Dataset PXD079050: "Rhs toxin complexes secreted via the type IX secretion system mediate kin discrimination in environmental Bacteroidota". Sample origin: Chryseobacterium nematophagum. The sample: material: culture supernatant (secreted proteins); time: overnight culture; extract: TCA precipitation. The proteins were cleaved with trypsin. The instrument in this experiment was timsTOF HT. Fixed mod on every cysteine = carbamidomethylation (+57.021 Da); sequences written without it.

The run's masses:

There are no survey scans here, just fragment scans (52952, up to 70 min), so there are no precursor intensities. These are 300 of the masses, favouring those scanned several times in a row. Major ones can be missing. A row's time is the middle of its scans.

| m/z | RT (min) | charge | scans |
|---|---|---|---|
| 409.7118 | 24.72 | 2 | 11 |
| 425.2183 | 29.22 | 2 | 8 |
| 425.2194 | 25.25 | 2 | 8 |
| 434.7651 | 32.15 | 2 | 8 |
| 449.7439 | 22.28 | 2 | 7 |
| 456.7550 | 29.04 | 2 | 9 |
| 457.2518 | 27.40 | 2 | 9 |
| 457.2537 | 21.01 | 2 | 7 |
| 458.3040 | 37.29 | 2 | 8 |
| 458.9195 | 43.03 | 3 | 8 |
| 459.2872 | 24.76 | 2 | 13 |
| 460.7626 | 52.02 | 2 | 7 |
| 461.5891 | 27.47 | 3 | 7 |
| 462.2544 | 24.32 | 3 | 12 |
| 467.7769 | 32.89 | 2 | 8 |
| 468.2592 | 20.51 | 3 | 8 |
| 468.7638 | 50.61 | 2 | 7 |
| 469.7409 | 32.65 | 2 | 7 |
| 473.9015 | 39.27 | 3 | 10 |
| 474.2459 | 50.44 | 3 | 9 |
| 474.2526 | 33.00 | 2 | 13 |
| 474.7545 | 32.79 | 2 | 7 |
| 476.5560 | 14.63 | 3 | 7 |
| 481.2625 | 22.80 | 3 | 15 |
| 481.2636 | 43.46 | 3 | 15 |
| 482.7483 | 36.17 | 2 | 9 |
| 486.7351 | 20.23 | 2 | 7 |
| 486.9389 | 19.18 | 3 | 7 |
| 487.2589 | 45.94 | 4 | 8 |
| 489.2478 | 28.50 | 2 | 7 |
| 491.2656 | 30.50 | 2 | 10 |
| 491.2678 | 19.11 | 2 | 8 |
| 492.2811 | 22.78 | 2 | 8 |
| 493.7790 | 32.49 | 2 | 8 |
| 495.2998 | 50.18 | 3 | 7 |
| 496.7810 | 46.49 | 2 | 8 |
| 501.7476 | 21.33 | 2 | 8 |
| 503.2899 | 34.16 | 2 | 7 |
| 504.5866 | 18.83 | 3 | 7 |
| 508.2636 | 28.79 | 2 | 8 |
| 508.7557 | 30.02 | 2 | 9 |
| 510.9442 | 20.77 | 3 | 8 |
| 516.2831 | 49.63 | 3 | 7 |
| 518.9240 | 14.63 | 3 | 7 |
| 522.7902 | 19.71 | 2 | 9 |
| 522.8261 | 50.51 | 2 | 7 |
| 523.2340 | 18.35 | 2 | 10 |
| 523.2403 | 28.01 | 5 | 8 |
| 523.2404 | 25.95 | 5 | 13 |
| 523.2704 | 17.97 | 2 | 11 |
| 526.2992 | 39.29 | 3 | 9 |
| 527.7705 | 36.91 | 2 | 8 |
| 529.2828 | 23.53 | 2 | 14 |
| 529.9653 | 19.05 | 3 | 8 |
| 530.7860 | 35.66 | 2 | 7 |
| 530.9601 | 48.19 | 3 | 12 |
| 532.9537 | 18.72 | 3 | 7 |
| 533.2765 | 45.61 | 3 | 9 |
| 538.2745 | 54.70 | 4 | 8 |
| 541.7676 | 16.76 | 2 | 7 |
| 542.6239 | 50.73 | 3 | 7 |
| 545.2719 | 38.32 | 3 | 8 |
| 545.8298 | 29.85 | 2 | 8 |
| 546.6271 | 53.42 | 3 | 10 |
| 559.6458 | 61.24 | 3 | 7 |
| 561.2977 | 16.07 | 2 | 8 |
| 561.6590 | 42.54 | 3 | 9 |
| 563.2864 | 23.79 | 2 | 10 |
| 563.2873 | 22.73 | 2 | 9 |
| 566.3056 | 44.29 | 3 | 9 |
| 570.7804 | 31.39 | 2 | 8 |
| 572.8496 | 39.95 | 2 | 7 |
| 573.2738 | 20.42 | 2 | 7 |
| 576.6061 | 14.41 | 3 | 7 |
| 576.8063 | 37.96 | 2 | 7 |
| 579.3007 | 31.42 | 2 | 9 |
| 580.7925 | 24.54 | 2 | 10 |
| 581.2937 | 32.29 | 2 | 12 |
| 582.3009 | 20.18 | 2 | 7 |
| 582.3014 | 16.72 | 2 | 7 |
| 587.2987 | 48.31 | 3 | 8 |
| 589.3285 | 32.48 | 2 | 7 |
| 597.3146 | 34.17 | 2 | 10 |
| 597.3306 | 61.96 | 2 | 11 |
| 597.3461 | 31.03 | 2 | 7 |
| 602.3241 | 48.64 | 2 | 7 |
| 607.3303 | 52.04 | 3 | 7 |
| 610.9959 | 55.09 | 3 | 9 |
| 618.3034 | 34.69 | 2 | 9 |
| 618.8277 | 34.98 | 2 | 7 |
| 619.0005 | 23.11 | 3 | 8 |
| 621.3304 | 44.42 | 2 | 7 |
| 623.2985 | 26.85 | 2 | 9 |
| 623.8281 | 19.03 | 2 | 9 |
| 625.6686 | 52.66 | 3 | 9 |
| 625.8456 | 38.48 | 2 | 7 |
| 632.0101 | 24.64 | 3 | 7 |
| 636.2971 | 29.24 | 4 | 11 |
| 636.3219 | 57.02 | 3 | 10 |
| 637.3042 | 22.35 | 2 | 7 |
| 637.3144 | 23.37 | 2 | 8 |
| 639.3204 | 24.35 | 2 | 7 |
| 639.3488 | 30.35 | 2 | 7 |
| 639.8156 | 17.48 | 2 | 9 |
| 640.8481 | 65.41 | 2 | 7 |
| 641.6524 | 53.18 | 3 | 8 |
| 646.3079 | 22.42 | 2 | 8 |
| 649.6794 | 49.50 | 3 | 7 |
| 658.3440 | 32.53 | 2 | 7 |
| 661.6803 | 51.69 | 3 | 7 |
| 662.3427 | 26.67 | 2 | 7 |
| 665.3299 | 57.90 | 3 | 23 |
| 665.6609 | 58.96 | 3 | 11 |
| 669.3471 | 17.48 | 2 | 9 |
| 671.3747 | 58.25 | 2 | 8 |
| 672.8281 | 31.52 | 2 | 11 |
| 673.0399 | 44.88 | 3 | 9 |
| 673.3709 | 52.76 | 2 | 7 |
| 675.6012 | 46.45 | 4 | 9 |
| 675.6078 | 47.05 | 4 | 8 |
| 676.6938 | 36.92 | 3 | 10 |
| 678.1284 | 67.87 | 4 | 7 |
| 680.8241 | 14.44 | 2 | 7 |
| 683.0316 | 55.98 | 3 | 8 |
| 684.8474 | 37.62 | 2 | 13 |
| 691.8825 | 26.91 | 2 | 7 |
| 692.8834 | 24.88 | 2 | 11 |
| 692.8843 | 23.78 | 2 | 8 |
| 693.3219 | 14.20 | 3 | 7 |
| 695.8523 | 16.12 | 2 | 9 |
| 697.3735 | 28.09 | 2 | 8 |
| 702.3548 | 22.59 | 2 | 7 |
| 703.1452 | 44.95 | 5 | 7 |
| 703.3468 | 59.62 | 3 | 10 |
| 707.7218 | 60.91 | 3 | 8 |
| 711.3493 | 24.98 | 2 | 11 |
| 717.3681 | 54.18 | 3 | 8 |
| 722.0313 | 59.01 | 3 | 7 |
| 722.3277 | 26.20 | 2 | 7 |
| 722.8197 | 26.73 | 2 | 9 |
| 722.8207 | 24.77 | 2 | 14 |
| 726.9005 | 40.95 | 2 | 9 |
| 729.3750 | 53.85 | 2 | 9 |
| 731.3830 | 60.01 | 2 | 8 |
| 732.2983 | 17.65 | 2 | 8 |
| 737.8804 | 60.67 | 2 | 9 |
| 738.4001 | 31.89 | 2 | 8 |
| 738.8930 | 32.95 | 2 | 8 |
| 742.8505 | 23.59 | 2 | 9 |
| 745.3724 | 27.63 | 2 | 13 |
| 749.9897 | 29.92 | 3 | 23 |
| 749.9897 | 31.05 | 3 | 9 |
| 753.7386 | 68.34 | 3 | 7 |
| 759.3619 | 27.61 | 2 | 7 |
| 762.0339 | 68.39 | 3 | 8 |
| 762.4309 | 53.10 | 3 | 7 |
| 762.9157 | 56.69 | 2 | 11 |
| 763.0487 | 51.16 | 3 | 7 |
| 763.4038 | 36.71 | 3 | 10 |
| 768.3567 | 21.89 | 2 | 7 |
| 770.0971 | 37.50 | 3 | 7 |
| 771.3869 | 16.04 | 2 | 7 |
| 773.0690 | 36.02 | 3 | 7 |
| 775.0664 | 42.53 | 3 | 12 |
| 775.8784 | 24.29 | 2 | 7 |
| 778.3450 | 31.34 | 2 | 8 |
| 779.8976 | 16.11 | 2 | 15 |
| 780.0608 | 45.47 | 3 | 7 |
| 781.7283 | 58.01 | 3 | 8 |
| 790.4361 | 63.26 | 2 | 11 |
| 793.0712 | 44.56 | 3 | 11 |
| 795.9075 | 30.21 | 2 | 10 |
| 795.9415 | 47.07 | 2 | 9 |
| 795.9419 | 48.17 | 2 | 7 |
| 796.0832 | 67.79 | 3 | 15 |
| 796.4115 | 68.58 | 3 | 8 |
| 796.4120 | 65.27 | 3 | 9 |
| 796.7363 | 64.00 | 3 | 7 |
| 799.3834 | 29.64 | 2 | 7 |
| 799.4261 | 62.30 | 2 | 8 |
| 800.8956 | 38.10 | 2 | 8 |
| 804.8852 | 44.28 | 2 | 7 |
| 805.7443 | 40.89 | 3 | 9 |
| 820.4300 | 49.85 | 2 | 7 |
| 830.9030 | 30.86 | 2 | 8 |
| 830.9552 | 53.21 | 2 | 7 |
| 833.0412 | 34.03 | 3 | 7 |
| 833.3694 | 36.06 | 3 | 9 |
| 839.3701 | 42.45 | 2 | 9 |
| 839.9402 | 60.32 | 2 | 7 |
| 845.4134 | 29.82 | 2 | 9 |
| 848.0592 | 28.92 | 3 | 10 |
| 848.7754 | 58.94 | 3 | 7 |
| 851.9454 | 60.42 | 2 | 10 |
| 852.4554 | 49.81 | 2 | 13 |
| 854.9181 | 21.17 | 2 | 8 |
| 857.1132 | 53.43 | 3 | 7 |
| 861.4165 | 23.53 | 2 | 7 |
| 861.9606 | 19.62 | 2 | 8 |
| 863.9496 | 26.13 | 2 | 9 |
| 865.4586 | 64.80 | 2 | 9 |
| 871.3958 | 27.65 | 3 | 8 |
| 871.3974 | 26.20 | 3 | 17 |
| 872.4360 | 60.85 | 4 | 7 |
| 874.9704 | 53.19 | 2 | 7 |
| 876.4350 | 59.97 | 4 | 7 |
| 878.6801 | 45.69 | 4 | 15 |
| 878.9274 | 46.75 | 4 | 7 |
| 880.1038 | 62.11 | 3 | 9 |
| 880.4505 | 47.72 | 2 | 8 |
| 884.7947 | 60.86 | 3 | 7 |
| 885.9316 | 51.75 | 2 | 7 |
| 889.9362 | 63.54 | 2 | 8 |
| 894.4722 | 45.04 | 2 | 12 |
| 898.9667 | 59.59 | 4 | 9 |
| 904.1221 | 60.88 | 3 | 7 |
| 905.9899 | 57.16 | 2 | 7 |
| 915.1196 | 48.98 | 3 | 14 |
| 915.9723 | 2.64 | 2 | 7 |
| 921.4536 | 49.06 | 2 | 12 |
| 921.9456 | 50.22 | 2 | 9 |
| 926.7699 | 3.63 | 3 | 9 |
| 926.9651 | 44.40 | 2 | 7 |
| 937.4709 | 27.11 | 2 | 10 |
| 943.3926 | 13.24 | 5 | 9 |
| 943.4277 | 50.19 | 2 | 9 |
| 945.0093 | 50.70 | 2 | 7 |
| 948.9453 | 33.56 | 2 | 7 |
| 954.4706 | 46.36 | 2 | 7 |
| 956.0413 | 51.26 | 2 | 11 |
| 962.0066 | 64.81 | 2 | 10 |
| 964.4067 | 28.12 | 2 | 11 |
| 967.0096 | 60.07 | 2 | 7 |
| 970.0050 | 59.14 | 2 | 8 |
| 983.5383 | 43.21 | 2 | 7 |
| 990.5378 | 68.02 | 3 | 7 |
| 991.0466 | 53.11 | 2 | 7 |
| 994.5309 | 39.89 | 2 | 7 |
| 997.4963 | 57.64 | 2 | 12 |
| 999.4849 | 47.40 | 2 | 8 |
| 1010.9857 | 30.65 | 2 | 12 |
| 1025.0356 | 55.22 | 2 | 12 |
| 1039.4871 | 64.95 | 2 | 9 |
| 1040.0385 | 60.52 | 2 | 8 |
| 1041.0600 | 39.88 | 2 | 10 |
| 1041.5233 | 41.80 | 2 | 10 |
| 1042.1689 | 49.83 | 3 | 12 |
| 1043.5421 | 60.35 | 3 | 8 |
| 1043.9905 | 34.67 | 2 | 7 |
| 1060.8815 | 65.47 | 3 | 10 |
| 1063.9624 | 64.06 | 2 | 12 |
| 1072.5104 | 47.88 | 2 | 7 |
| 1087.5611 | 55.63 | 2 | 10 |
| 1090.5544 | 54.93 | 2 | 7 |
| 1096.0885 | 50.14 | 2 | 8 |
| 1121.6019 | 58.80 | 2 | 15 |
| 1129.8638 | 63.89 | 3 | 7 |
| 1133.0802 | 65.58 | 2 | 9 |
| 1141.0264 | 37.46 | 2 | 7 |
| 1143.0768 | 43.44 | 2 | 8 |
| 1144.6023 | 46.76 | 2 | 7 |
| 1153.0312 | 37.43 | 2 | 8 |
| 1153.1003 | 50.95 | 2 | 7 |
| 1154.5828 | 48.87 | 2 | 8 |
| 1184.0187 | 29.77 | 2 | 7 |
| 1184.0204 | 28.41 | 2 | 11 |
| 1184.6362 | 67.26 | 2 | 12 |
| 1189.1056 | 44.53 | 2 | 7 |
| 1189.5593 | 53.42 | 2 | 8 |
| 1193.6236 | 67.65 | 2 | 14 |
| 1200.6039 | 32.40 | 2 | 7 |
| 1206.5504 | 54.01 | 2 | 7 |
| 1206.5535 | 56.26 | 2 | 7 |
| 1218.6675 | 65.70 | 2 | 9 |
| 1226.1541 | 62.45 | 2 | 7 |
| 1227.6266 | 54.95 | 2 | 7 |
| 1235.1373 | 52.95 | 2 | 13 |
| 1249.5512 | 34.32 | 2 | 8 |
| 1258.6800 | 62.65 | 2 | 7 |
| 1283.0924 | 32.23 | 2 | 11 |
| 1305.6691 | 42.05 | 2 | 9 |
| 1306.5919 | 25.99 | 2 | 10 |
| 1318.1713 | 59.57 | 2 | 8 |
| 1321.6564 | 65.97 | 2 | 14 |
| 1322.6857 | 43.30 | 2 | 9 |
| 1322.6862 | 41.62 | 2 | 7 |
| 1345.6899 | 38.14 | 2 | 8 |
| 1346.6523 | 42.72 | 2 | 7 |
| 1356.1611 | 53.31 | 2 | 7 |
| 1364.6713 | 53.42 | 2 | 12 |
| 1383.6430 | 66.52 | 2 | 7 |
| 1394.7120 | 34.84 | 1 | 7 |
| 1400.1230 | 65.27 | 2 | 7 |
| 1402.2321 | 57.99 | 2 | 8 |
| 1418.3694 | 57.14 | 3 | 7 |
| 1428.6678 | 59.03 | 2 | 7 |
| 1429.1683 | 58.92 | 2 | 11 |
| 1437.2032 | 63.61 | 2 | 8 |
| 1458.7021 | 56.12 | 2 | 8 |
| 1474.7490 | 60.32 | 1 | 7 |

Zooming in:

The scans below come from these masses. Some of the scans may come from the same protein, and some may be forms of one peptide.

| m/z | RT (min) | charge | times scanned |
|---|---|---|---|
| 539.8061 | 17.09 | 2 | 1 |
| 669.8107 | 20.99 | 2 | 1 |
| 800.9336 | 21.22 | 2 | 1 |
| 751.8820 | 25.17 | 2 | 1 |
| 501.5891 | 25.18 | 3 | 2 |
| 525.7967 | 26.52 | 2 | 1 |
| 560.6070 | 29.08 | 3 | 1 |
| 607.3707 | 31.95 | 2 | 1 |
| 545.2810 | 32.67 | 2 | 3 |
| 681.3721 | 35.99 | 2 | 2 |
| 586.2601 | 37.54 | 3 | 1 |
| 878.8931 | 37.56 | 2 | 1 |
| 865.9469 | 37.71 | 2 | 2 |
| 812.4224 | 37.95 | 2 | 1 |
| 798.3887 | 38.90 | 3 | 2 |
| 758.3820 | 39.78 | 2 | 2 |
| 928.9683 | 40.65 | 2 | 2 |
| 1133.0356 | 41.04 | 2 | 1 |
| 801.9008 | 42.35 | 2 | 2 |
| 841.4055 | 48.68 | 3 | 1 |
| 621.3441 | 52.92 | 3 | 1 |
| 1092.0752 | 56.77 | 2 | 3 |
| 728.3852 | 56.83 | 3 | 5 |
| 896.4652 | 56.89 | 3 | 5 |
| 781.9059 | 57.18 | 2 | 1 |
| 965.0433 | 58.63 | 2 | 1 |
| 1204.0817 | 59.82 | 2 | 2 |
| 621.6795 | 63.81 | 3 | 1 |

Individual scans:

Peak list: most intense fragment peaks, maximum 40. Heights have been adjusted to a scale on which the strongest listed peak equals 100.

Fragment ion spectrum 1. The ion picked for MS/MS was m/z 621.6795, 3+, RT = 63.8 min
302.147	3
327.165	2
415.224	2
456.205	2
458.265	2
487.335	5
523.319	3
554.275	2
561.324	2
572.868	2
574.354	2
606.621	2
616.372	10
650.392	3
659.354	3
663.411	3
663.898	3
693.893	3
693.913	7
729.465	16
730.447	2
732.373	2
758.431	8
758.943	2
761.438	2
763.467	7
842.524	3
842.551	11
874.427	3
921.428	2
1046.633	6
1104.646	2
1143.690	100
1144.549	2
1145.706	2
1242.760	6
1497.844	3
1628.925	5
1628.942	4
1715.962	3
Peak annotations: y4 487.34, y5 616.37, y6 729.47, y7 842.55, y9 1046.63, y10 1143.69, y11 1242.76, y12(2+) 650.39, y13(2+) 693.91, y14(2+) 758.43, y15 1628.94, y16 1715.96, b9 874.43, y14-H2O 1497.84
What it could be:
1. FSLESGVPGFILEAIKR (fairly high)
Source protein: Uncharacterized protein (D1632_05800, A0A3M7L8V0)

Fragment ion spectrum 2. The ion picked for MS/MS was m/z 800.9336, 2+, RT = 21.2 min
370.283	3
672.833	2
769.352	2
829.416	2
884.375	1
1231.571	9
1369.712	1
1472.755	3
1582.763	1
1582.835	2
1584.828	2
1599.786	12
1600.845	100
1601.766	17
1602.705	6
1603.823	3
Peak annotations: y6 769.35, y7 884.38, y10 1231.57, y11(2+) 672.83, y12 1472.76, b3 370.28, precursor 1600.85
What it could be:
1. KKLPHLDSYNETR (fairly high)
Source protein: DegT/DnrJ/EryC1/StrS family aminotransferase (D1632_09295, A0A3M7LB74)

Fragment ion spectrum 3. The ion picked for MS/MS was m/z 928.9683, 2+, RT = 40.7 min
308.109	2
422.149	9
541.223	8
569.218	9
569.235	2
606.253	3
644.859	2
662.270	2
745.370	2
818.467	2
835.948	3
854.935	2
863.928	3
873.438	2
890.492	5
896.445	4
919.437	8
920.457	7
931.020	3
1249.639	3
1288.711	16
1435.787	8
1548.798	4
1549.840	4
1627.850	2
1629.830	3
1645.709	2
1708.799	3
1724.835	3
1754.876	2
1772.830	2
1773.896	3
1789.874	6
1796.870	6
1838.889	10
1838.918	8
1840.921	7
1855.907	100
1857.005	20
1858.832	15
Peak annotations: y8 890.49, y12 1288.71, y12(2+) 644.86, y13 1435.79, y14 1549.84, b2 308.11, b3 422.15, b4 569.22, a4 541.22, precursor-NH3(2+) 920.46
What it could be:
1. CFNFPTSIATDKNITK (fairly high)
Source protein: Uncharacterized protein (D1632_05800, A0A3M7L8V0)

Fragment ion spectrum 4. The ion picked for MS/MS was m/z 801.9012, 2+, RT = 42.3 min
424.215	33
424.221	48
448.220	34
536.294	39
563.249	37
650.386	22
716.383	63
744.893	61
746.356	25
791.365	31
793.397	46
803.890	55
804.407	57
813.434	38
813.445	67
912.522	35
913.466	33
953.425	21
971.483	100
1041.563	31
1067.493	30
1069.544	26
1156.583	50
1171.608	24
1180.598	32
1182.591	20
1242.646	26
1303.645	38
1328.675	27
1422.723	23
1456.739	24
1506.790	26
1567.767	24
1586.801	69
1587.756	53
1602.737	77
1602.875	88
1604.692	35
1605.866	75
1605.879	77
Peak annotations: y9 971.48, y11 1171.61, y12 1242.65, y14-H2O 1456.74, precursor-NH3(2+) 793.40
What it could be:
1. AGTMATVGTTSFFPSK (low)
Source protein: DegT/DnrJ/EryC1/StrS family aminotransferase (D1632_09295, A0A3M7LB74), if the peptide is right
Apparently also in the isolation window: DGKFDEVYLIYNK, charge 2, m/z 802.41; its peaks: y3 424.22, b4 448.22, b5 563.25, y5 650.39, y6 813.45, y7 912.52, y8 1041.56, y9 1156.58

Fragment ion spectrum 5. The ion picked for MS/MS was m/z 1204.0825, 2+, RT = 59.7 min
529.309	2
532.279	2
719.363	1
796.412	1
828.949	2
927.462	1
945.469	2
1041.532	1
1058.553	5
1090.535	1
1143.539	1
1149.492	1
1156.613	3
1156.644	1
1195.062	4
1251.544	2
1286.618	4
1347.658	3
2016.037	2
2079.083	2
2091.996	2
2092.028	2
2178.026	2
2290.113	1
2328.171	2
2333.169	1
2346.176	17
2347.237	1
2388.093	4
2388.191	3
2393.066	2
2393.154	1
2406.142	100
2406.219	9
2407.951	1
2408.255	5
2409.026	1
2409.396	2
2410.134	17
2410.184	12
Peak annotations: y6 719.36, y10 1156.61, y18 2092.00, b11 1251.54, precursor-H2O(2+) 1195.06
What it could be:
1. LDSPIDFCAMTPLQVENSLEK (low)
Source protein: Long-chain fatty acid--CoA ligase (D1632_16840, A0A3M7L8U8), if the peptide is right

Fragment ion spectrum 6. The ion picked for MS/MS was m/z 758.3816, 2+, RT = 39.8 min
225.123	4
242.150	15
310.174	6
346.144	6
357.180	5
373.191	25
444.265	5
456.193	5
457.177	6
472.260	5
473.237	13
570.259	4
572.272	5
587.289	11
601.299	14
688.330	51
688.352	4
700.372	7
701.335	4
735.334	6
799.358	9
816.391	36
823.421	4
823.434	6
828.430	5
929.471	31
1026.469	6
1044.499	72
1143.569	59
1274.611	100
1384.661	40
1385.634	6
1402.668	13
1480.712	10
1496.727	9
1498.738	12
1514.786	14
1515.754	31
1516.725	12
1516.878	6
Peak annotations: y2 310.17, y3 473.24, y4 601.30, y5 688.33, y6 816.39, y7 929.47, y8 1044.50, y9 1143.57, y10 1274.61, y11 1402.67, b2 242.15, b3 373.19, b4 472.26, b5 587.29, b6 700.37, b7 828.43, y6-NH3 799.36, y11-H2O 1384.66, y11-NH3 1385.63, b2-NH3 225.12, b5-NH3 570.26, a4 444.27, precursor 1515.75, internal MVD 346.14, internal DLQ 357.18
What it could be:
1. IQMVDLQSQYYK (high)
Source protein: DegT/DnrJ/EryC1/StrS family aminotransferase (D1632_09295, A0A3M7LB74)

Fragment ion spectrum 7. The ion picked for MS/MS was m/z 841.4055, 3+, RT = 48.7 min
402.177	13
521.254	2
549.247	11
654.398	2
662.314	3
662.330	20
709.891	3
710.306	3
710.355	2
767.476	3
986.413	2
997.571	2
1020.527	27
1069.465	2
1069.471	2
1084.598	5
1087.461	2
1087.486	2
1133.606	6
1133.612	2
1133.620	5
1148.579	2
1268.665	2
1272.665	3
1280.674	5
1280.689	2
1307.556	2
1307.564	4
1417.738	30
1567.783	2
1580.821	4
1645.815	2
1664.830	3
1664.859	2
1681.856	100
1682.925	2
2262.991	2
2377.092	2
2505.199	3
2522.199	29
Peak annotations: y6 654.40, y7 767.48, y9 997.57, y10 1084.60, y12 1272.67, b6 710.31, b8 986.41, b9 1087.46, b11 1307.56, b20 2262.99, y13-H2O 1417.74, b9-H2O 1069.47, precursor 2522.20
What it could be:
1. SEENHIFETYGMSETLSHIGLK (fairly high)
Source protein: Long-chain fatty acid--CoA ligase (D1632_16840, A0A3M7L8U8)

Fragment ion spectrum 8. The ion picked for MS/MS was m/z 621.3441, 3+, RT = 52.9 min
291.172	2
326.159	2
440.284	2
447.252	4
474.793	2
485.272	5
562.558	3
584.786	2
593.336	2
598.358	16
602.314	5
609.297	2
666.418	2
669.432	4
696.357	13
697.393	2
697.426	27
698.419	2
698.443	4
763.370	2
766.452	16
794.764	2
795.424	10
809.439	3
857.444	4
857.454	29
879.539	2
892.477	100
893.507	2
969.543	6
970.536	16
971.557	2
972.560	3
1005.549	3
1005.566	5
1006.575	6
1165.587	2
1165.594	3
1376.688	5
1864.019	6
Peak annotations: y6 696.36, y7 795.42, y8 892.48, y9 1005.57, y10 1165.59, b5 485.27, b6 598.36, b7 697.43, b8 857.45, b9 970.54, a7 669.43
What it could be:
1. KGDIALVCLPVEYISGK (high)
Source protein: Long-chain fatty acid--CoA ligase (D1632_16840, A0A3M7L8U8)

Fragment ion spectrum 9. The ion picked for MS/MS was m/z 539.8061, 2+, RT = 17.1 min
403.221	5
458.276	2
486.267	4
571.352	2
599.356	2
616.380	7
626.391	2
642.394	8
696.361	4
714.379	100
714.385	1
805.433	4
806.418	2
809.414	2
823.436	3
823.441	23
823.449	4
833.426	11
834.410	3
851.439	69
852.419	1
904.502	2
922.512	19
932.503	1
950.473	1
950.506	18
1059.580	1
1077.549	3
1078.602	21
Peak annotations: y7 851.44, y8 950.51, b7 833.43, b8 932.50, y7-NH3 834.41, a7 805.43, a8 904.50, precursor 1078.60
What it could be:
1. KVLTEDFVK (medium)
Source protein: Histidine kinase (D1632_14315, A0A3M7L8S2), if the peptide is right

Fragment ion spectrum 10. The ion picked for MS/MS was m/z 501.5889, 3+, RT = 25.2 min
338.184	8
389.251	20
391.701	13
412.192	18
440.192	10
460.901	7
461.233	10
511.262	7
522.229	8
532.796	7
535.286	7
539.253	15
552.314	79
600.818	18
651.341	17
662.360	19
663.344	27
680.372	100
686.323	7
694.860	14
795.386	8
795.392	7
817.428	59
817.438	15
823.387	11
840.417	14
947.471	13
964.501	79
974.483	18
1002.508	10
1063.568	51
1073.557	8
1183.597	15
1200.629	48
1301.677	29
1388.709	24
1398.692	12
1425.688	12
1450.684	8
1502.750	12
Peak annotations: y3 389.25, y4 552.31, y5 680.37, y6 817.43, y7 964.50, y8 1063.57, y9 1200.63, y9(2+) 600.82, y10 1301.68, y10(2+) 651.34, y11 1388.71, y11(2+) 694.86, b4 440.19, b5 539.25, b6 686.32, b7 823.39, b7(2+) 412.19, y4-NH3 535.29, y5-H2O 662.36, y5-NH3 663.34, y7-NH3 947.47, y9-NH3 1183.60, b5-NH3 522.23, a5 511.26, a7 795.39, precursor 1502.75, internal THV 338.18
What it could be:
1. NSTHVFHQYTLR (high)
Source protein: DegT/DnrJ/EryC1/StrS family aminotransferase (D1632_09295, A0A3M7LB74)

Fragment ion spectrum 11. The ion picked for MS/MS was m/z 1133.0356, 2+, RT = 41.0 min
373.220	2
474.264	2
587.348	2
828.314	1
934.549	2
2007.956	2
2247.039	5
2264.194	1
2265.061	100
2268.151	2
Peak annotations: y3 373.22, y4 474.26, y5 587.35, y8 934.55, y17 2007.96, b7 828.31, precursor 2265.06
What it could be:
1. AADYYDEAFGNNPHILTPTR (fairly high)
Source protein: DegT/DnrJ/EryC1/StrS family aminotransferase (D1632_09295, A0A3M7LB74)

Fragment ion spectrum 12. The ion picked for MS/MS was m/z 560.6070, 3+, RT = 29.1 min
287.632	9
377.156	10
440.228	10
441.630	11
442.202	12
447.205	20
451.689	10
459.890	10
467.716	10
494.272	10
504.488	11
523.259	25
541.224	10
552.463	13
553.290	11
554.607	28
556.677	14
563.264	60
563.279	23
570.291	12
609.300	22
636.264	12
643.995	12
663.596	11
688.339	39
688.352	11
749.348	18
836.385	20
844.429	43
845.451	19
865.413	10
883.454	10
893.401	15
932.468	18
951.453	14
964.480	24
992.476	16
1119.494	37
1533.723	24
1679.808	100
Peak annotations: y5 688.34, y7 844.43, b5 563.26, b6 749.35, b7 836.39, b8 893.40, b8(2+) 447.21, b9 992.48, b13 1533.72, y4-H2O 523.26, a8 865.41, a9 964.48, precursor-H2O(3+) 554.61, precursor 1679.81
What it could be:
1. HRGPDWSGVFQHEK (fairly high)
Source protein: asparagine synthase (glutamine-hydrolyzing) (D1632_15275, A0A3M7L844)

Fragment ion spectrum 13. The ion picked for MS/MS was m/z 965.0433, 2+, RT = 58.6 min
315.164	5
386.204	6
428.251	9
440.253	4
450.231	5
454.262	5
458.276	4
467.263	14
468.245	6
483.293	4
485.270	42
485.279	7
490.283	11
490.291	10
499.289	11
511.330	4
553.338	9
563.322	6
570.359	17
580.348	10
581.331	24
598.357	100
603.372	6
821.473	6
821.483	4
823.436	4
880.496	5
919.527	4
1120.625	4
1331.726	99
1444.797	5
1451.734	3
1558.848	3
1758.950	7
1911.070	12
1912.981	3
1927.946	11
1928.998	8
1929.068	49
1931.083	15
Peak annotations: y4 490.29, y5 603.37, y7 821.47, y10 1120.63, y12 1331.73, y13 1444.80, y14 1558.85, y15(2+) 823.44, y16 1758.95, b5 485.27, b6 598.36, b9 880.50, b5-H2O 467.26, b5-NH3 468.25, b6-H2O 580.35, b6-NH3 581.33, a6 570.36, precursor 1929.07, internal LSN 315.16, internal ALSN 386.20, internal LSNI 428.25
What it could be:
1. VALSNIPNAEVFAITLEK (high)
Source protein: Anti-sigma K factor RskA C-terminal domain-containing protein (D1632_11330, A0A3M7LD77)

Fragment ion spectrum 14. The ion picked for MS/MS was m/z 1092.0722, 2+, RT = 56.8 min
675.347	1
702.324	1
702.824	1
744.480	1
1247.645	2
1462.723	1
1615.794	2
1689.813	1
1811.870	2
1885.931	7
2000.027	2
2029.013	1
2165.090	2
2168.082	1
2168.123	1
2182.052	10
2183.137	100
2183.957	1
Peak annotations: y14 1689.81, y16 1885.93, b7 744.48, precursor 2183.14
What it could be:
1. AIIPVHLFGQCANMEEILK (low)
Source protein: DegT/DnrJ/EryC1/StrS family aminotransferase (D1632_09295, A0A3M7LB74), if the peptide is right

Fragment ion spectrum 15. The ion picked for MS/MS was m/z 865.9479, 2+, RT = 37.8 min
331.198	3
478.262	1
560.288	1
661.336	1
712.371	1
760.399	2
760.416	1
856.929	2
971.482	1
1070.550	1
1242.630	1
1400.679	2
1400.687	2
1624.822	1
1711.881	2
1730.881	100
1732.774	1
Peak annotations: y3 331.20, y4 478.26, y6 712.37, y9 971.48, y10 1070.55, y12 1242.63, b6 560.29, b7 661.34, b8 760.40, b14 1400.69, precursor-H2O(2+) 856.93, precursor 1730.88
What it could be:
1. KAGTMATVGTTSFFPSK (fairly high)
Source protein: DegT/DnrJ/EryC1/StrS family aminotransferase (D1632_09295, A0A3M7LB74)

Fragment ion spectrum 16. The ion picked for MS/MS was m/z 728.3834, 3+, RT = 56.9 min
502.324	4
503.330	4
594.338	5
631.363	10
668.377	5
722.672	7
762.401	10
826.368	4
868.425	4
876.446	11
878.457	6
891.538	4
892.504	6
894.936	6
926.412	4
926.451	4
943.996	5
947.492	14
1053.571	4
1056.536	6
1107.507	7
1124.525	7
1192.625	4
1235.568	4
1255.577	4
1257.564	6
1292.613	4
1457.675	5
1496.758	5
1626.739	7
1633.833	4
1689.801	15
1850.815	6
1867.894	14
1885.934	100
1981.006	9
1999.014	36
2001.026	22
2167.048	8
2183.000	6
Peak annotations: y4 502.32, y5 631.36, y6 762.40, y7 876.45, y8 947.49, y9 1107.51, y10 1235.57, y11 1292.61, y14 1689.80, y15(2+) 894.94, y16 1885.93, y17 1999.01, y18(2+) 1056.54, b8 891.54, y16-H2O 1867.89, y17-H2O 1981.01, internal PVHLF 594.34
What it could be:
1. AIIPVHLFGQCANMEEILK (high)
Source protein: DegT/DnrJ/EryC1/StrS family aminotransferase (D1632_09295, A0A3M7LB74)

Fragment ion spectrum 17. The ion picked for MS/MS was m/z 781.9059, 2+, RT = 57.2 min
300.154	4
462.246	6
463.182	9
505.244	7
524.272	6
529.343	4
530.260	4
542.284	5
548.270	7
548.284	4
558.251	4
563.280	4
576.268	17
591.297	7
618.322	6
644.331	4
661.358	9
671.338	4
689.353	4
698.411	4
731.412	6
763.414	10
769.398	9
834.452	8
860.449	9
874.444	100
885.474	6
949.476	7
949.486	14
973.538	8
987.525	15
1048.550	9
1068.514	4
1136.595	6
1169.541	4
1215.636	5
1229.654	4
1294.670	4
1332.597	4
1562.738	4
Peak annotations: y3 462.25, y7 874.44, y8 987.53, y10 1215.64, b4 463.18, b5 576.27, b6 689.35, b5-H2O 558.25, b6-H2O 671.34, a5 548.27, a6 661.36
What it could be:
1. AFEDLLPDSITWR (fairly high)
Source protein: asparagine synthase (glutamine-hydrolyzing) (D1632_15275, A0A3M7L844)
Apparently also in the isolation window: GITNFHVPSDIIVDASM(+15.99)AALVR, charge 3, m/z 781.41; its peaks: y5 529.34, y7 763.41, b7 769.40, y8 834.45, y9 949.48, y10 1048.55, b10 1068.51, b12 1294.67

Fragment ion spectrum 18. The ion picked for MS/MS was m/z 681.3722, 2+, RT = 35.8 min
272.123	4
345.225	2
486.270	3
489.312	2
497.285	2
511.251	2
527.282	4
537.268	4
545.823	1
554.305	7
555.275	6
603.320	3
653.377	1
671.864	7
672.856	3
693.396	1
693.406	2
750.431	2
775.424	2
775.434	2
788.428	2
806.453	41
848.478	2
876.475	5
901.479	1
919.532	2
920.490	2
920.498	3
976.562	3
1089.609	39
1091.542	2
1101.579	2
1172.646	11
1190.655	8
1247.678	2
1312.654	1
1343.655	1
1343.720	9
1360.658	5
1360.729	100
Peak annotations: y4 486.27, b6 775.42, b7 876.48, b9 1101.58, a7 848.48, precursor-NH3(2+) 672.86
What it could be:
1. FRFPLNTPQNK (fairly high)
Source protein: asparagine synthase (glutamine-hydrolyzing) (D1632_15275, A0A3M7L844)

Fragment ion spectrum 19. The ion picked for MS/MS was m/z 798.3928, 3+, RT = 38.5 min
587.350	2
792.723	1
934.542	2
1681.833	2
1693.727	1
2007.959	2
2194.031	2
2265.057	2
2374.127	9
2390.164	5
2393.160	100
Relative to scan 11, this peptide measures about 128.10 Da heavier. The peaks in common include scan 11's y5, y8 and y17.
Peak annotations: y5 587.35, y8 934.54, y15 1681.83, y17 2007.96, y19 2194.03, y20 2265.06, b15 1693.73, precursor-NH3(3+) 792.72, precursor 2393.16
What it could be:
1. KAADYYDEAFGNNPHILTPTR (fairly high)
Source protein: DegT/DnrJ/EryC1/StrS family aminotransferase (D1632_09295, A0A3M7LB74)

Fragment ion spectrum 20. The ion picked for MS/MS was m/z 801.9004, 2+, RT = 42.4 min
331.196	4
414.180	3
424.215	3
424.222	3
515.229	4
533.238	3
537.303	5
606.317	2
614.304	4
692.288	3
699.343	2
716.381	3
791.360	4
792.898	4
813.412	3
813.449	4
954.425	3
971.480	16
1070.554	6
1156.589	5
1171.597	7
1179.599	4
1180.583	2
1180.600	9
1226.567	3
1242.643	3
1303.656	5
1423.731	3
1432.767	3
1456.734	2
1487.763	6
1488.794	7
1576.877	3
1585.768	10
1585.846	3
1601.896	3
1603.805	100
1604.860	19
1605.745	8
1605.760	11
Compared with scan 15, the neutral mass is about 128.10 Da lighter. The peaks in common include that scan's y3, y9, y10 and y12. Shifted by that mass: scan 15's b7 to 533.24 (b6 here).
Peak annotations: y3 331.20, y7 813.41, y9 971.48, y10 1070.55, y11 1171.60, y12 1242.64, b6 533.24, b5-H2O 414.18, b6-H2O 515.23
What it could be:
1. AGTMATVGTTSFFPSK (fairly high)
Source protein: DegT/DnrJ/EryC1/StrS family aminotransferase (D1632_09295, A0A3M7LB74)
Apparently also in the isolation window: DGKFDEVYLIYNK, charge 2, m/z 802.41; its peaks: y3 424.22, y4 537.30, b6 692.29, b7 791.36, y6 813.45, b8 954.43, y9 1156.59, b10 1180.58, y10 1303.66

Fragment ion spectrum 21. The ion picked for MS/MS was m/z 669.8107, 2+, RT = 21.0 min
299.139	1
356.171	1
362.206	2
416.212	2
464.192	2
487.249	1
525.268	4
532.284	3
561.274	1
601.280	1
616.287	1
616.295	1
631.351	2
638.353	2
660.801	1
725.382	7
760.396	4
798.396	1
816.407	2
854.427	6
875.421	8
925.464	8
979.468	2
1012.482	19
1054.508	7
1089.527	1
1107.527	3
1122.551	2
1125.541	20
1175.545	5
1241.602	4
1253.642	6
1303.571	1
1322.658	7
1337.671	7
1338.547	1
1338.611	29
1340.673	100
Peak annotations: y5 532.28, y6 631.35, y7 760.40, y8 875.42, y9 1012.48, y10 1175.55, b3 464.19, a2 299.14, precursor-H2O(2+) 660.80, precursor 1338.61
What it could be:
1. YYHDEVGVNSR (high)
Source protein: DegT/DnrJ/EryC1/StrS family aminotransferase (D1632_09295, A0A3M7LB74)

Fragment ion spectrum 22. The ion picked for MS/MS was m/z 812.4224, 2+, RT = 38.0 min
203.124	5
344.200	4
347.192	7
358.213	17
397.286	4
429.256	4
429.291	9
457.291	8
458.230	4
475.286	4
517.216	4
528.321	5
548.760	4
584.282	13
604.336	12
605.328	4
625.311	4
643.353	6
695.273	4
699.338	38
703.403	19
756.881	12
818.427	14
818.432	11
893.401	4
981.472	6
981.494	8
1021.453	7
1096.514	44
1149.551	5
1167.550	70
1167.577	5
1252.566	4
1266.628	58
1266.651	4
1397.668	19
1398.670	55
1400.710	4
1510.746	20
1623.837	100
Peak annotations: y3 347.19, y4 475.29, y5 604.34, y6 703.40, y7 818.43, y8 981.49, y9 1096.51, y9(2+) 548.76, y10 1167.55, y10(2+) 584.28, y11 1266.63, y12 1397.67, y12(2+) 699.34, y13 1510.75, b3 358.21, b4 457.29, b5 528.32, b6 643.35, b10 1149.55, y11-NH3(2+) 625.31, a4 429.29, precursor 1623.84, internal LMV 344.20
What it could be:
1. LLMVADYDVEKAEK (high)
Source protein: ATP-dependent Clp protease ATP-binding subunit ClpX (clpX, A0A3M7TB97)

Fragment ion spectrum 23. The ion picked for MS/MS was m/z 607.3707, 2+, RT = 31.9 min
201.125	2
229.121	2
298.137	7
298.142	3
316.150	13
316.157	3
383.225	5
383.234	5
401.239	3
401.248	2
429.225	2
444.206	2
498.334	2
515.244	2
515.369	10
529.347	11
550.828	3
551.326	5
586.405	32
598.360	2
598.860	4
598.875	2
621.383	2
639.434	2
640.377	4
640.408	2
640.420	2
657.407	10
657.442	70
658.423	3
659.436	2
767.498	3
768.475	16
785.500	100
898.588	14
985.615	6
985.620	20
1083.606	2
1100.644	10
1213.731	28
Peak annotations: y4 515.37, y5 586.41, y6 657.44, y7 785.50, y8 898.59, y9 985.62, y10 1100.64, y10(2+) 550.83, b2 229.12, b3 316.15, y4-NH3 498.33, y6-NH3 640.41, y7-NH3 768.48, y10-NH3 1083.61, b3-H2O 298.14, a2 201.13, precursor-H2O(2+) 598.36, precursor-NH3(2+) 598.86, precursor 1213.73, internal DSIQ 444.21
What it could be:
1. LDSIQAAVLRK (high)
Source protein: DegT/DnrJ/EryC1/StrS family aminotransferase (D1632_09295, A0A3M7LB74)

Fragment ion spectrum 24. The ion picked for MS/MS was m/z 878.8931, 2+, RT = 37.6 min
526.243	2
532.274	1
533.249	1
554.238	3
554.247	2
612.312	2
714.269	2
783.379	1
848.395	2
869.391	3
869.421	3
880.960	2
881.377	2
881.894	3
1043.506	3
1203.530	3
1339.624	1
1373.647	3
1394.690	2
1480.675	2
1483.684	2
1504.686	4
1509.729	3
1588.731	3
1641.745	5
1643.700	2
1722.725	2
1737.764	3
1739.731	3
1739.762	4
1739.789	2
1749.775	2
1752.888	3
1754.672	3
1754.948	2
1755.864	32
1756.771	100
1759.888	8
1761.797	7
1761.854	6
Peak annotations: y4 533.25, y8 1043.51, y9 1203.53, y11 1373.65, y12 1504.69, y13 1641.75, b5 554.24, b6 714.27, a5 526.24, precursor 1756.77
What it could be:
1. DHMGICPLYHGWDR (fairly high)
Source protein: asparagine synthase (glutamine-hydrolyzing) (D1632_15275, A0A3M7L844)

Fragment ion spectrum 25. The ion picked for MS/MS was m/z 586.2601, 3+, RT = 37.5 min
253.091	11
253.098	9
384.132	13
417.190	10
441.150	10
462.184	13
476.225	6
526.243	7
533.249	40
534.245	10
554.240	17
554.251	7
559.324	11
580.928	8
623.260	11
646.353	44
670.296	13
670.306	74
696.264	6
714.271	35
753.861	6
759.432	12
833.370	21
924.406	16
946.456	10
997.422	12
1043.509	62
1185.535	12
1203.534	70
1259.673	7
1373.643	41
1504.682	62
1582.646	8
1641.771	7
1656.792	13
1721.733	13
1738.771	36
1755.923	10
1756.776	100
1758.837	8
The same neutral mass as scan 24, in a different charge state and at about the same time. Shared peaks include that scan's b5, b6, y4, y8, y9, y11 and y12.
Peak annotations: y3 476.23, y4 533.25, y5 670.31, y6 833.37, y6(2+) 417.19, y7 946.46, y8 1043.51, y9 1203.53, y11 1373.64, y12 1504.68, b2 253.09, b3 384.13, b4 441.15, b5 554.24, b6 714.27, b8 924.41, b13 1582.65, y9-H2O 1185.54, b6-H2O 696.26, a5 526.24, precursor 1756.78, internal MGIC 462.18
What it could be:
1. DHMGICPLYHGWDR (high)
Source protein: asparagine synthase (glutamine-hydrolyzing) (D1632_15275, A0A3M7L844)

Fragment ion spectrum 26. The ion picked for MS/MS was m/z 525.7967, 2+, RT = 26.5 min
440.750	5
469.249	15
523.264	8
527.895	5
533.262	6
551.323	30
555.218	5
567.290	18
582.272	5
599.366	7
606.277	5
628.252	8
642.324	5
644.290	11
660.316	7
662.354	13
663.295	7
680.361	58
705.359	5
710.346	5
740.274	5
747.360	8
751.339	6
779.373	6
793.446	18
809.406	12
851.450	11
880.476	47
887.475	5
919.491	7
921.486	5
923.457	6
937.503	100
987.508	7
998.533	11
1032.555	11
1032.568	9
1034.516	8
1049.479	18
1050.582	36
Peak annotations: y4 551.32, y5 680.36, y6 793.45, y7 880.48, y7(2+) 440.75, y8 937.50, y8(2+) 469.25, y5-H2O 662.35, y8-H2O 919.49, precursor 1050.58
What it could be:
1. IGSIEFEKK (high)
Source protein: Long-chain fatty acid--CoA ligase (D1632_16840, A0A3M7L8U8)

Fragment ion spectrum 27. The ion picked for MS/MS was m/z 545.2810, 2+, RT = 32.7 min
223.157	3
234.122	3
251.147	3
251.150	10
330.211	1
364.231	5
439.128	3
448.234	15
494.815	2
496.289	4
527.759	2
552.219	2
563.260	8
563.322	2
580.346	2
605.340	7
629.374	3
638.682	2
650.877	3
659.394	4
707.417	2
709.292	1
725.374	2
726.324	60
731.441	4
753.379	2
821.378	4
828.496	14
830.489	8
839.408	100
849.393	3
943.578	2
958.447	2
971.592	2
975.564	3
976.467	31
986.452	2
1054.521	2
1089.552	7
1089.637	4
Peak annotations: y3 448.23, y4 563.26, y5 726.32, y6 839.41, y7 976.47, b2 251.15, b3 364.23, y5-NH3 709.29, a2 223.16, precursor 1089.55, internal YDC 439.13
What it could be:
1. LHLYDCLR (high)
Source protein: asparagine synthase (glutamine-hydrolyzing) (D1632_15275, A0A3M7L844)

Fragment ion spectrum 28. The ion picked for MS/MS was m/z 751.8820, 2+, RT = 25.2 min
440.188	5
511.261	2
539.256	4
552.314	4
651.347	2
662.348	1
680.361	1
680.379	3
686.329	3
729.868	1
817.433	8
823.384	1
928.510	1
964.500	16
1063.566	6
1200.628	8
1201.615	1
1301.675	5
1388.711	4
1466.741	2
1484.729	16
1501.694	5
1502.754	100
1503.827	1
Same neutral mass as scan 10, in a different charge state and at about the same time. Recurring here: scan 10's y5, y6, y7, y8, y9, y10, y10(2+) and y11.
Peak annotations: y4 552.31, y5 680.38, y6 817.43, y7 964.50, y8 1063.57, y9 1200.63, y10 1301.68, y10(2+) 651.35, y11 1388.71, b4 440.19, b5 539.26, b6 686.33, b7 823.38, a5 511.26, precursor 1502.75
What it could be:
1. NSTHVFHQYTLR (high)
Source protein: DegT/DnrJ/EryC1/StrS family aminotransferase (D1632_09295, A0A3M7LB74)

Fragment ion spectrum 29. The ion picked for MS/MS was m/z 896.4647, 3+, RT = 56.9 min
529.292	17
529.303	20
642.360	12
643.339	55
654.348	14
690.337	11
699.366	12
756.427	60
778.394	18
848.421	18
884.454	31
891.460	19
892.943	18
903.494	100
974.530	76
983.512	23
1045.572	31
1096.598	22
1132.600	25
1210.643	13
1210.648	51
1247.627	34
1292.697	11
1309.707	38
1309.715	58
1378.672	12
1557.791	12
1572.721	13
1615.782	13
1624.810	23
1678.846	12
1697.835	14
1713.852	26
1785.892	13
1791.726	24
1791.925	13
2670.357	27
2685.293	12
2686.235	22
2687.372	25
Peak annotations: y5 529.30, y6 643.34, y7 756.43, y8 903.49, y9 974.53, y10 1045.57, y11 1132.60, y12 1247.63, y13 1378.67, b6 699.37, b8 884.45, b9 983.51, b10 1096.60, b11 1210.64, b12 1309.71, b14(2+) 778.39, b16 1713.85, b17(2+) 892.94, b12-NH3 1292.70, b15-H2O 1624.81, b16-H2O(2+) 848.42, precursor 2687.37
What it could be:
1. IKNEVDNAVLNVMDSAAFINGPEVK (high)
Source protein: DegT/DnrJ/EryC1/StrS family aminotransferase (D1632_09295, A0A3M7LB74)

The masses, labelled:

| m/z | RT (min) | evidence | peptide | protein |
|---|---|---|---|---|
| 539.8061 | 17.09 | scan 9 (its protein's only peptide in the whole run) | KVLTEDFVK (uncertain) | Histidine kinase (A0A3M7L8S2), if the peptide is right (rests on one peptide) |
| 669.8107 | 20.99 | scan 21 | YYHDEVGVNSR | DegT/DnrJ/EryC1/StrS family aminotransferase (A0A3M7LB74) |
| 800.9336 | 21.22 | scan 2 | KKLPHLDSYNETR | DegT/DnrJ/EryC1/StrS family aminotransferase (A0A3M7LB74) |
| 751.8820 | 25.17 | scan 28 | NSTHVFHQYTLR | DegT/DnrJ/EryC1/StrS family aminotransferase (A0A3M7LB74) |
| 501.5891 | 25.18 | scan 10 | NSTHVFHQYTLR | DegT/DnrJ/EryC1/StrS family aminotransferase (A0A3M7LB74) |
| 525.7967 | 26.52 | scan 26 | IGSIEFEKK | Long-chain fatty acid--CoA ligase (A0A3M7L8U8) |
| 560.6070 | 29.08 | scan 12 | HRGPDWSGVFQHEK | asparagine synthase (glutamine-hydrolyzing) (A0A3M7L844) |
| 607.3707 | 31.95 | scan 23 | LDSIQAAVLRK | DegT/DnrJ/EryC1/StrS family aminotransferase (A0A3M7LB74) |
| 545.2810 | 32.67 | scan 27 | LHLYDCLR | asparagine synthase (glutamine-hydrolyzing) (A0A3M7L844) |
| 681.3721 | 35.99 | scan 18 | FRFPLNTPQNK | asparagine synthase (glutamine-hydrolyzing) (A0A3M7L844) |
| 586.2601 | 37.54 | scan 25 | DHMGICPLYHGWDR | asparagine synthase (glutamine-hydrolyzing) (A0A3M7L844) |
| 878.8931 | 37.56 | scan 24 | DHMGICPLYHGWDR | asparagine synthase (glutamine-hydrolyzing) (A0A3M7L844) |
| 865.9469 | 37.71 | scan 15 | KAGTMATVGTTSFFPSK | DegT/DnrJ/EryC1/StrS family aminotransferase (A0A3M7LB74) |
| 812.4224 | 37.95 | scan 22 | LLMVADYDVEKAEK | clpX |
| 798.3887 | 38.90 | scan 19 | KAADYYDEAFGNNPHILTPTR | DegT/DnrJ/EryC1/StrS family aminotransferase (A0A3M7LB74) |
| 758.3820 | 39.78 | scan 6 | IQMVDLQSQYYK | DegT/DnrJ/EryC1/StrS family aminotransferase (A0A3M7LB74) |
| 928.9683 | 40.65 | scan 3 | CFNFPTSIATDKNITK | Uncharacterized protein (A0A3M7L8V0) |
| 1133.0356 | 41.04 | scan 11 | AADYYDEAFGNNPHILTPTR | DegT/DnrJ/EryC1/StrS family aminotransferase (A0A3M7LB74) |
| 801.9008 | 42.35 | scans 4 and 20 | AGTMATVGTTSFFPSK | DegT/DnrJ/EryC1/StrS family aminotransferase (A0A3M7LB74) |
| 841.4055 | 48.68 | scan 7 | SEENHIFETYGMSETLSHIGLK | Long-chain fatty acid--CoA ligase (A0A3M7L8U8) |
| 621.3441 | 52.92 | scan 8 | KGDIALVCLPVEYISGK | Long-chain fatty acid--CoA ligase (A0A3M7L8U8) |
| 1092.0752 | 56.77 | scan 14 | AIIPVHLFGQCANMEEILK (uncertain) | DegT/DnrJ/EryC1/StrS family aminotransferase (A0A3M7LB74), if the peptide is right |
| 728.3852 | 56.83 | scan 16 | AIIPVHLFGQCANMEEILK | DegT/DnrJ/EryC1/StrS family aminotransferase (A0A3M7LB74) |
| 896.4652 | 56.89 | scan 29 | IKNEVDNAVLNVMDSAAFINGPEVK | DegT/DnrJ/EryC1/StrS family aminotransferase (A0A3M7LB74) |
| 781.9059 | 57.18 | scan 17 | AFEDLLPDSITWR | asparagine synthase (glutamine-hydrolyzing) (A0A3M7L844) |
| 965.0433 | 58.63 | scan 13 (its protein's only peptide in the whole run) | VALSNIPNAEVFAITLEK | Anti-sigma K factor RskA C-terminal domain-containing protein (A0A3M7LD77) (rests on one peptide) |
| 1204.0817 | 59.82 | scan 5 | LDSPIDFCAMTPLQVENSLEK (uncertain) | Long-chain fatty acid--CoA ligase (A0A3M7L8U8), if the peptide is right |
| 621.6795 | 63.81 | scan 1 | FSLESGVPGFILEAIKR | Uncharacterized protein (A0A3M7L8V0) |

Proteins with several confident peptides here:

- Scans 1 and 3: 2 peptides of Uncharacterized protein (D1632_05800, A0A3M7L8V0). These scans cover residues 108-140 of its 199 residues.
- Scans 2, 6, 10, 11, 15, 16, 19, 20, 21, 23, 28 and 29: 11 peptides of DegT/DnrJ/EryC1/StrS family aminotransferase (D1632_09295, A0A3M7LB74). These scans cover residues 4-40, 128-146, 176-192, 226-259, 261-281 and 284-295 of its 375 residues. Scans 4 and 14 may belong here too.
- Scans 7, 8 and 26: 3 peptides of Long-chain fatty acid--CoA ligase (D1632_16840, A0A3M7L8U8). These scans cover residues 73-89, 163-184 and 300-308 of its 341 residues. Scan 5 may belong here too.
- Scans 12, 17, 18, 24, 25 and 27: 5 peptides of asparagine synthase (glutamine-hydrolyzing) (D1632_15275, A0A3M7L844). These scans cover residues 30-43, 138-151, 381-388, 438-450 and 485-495 of its 555 residues.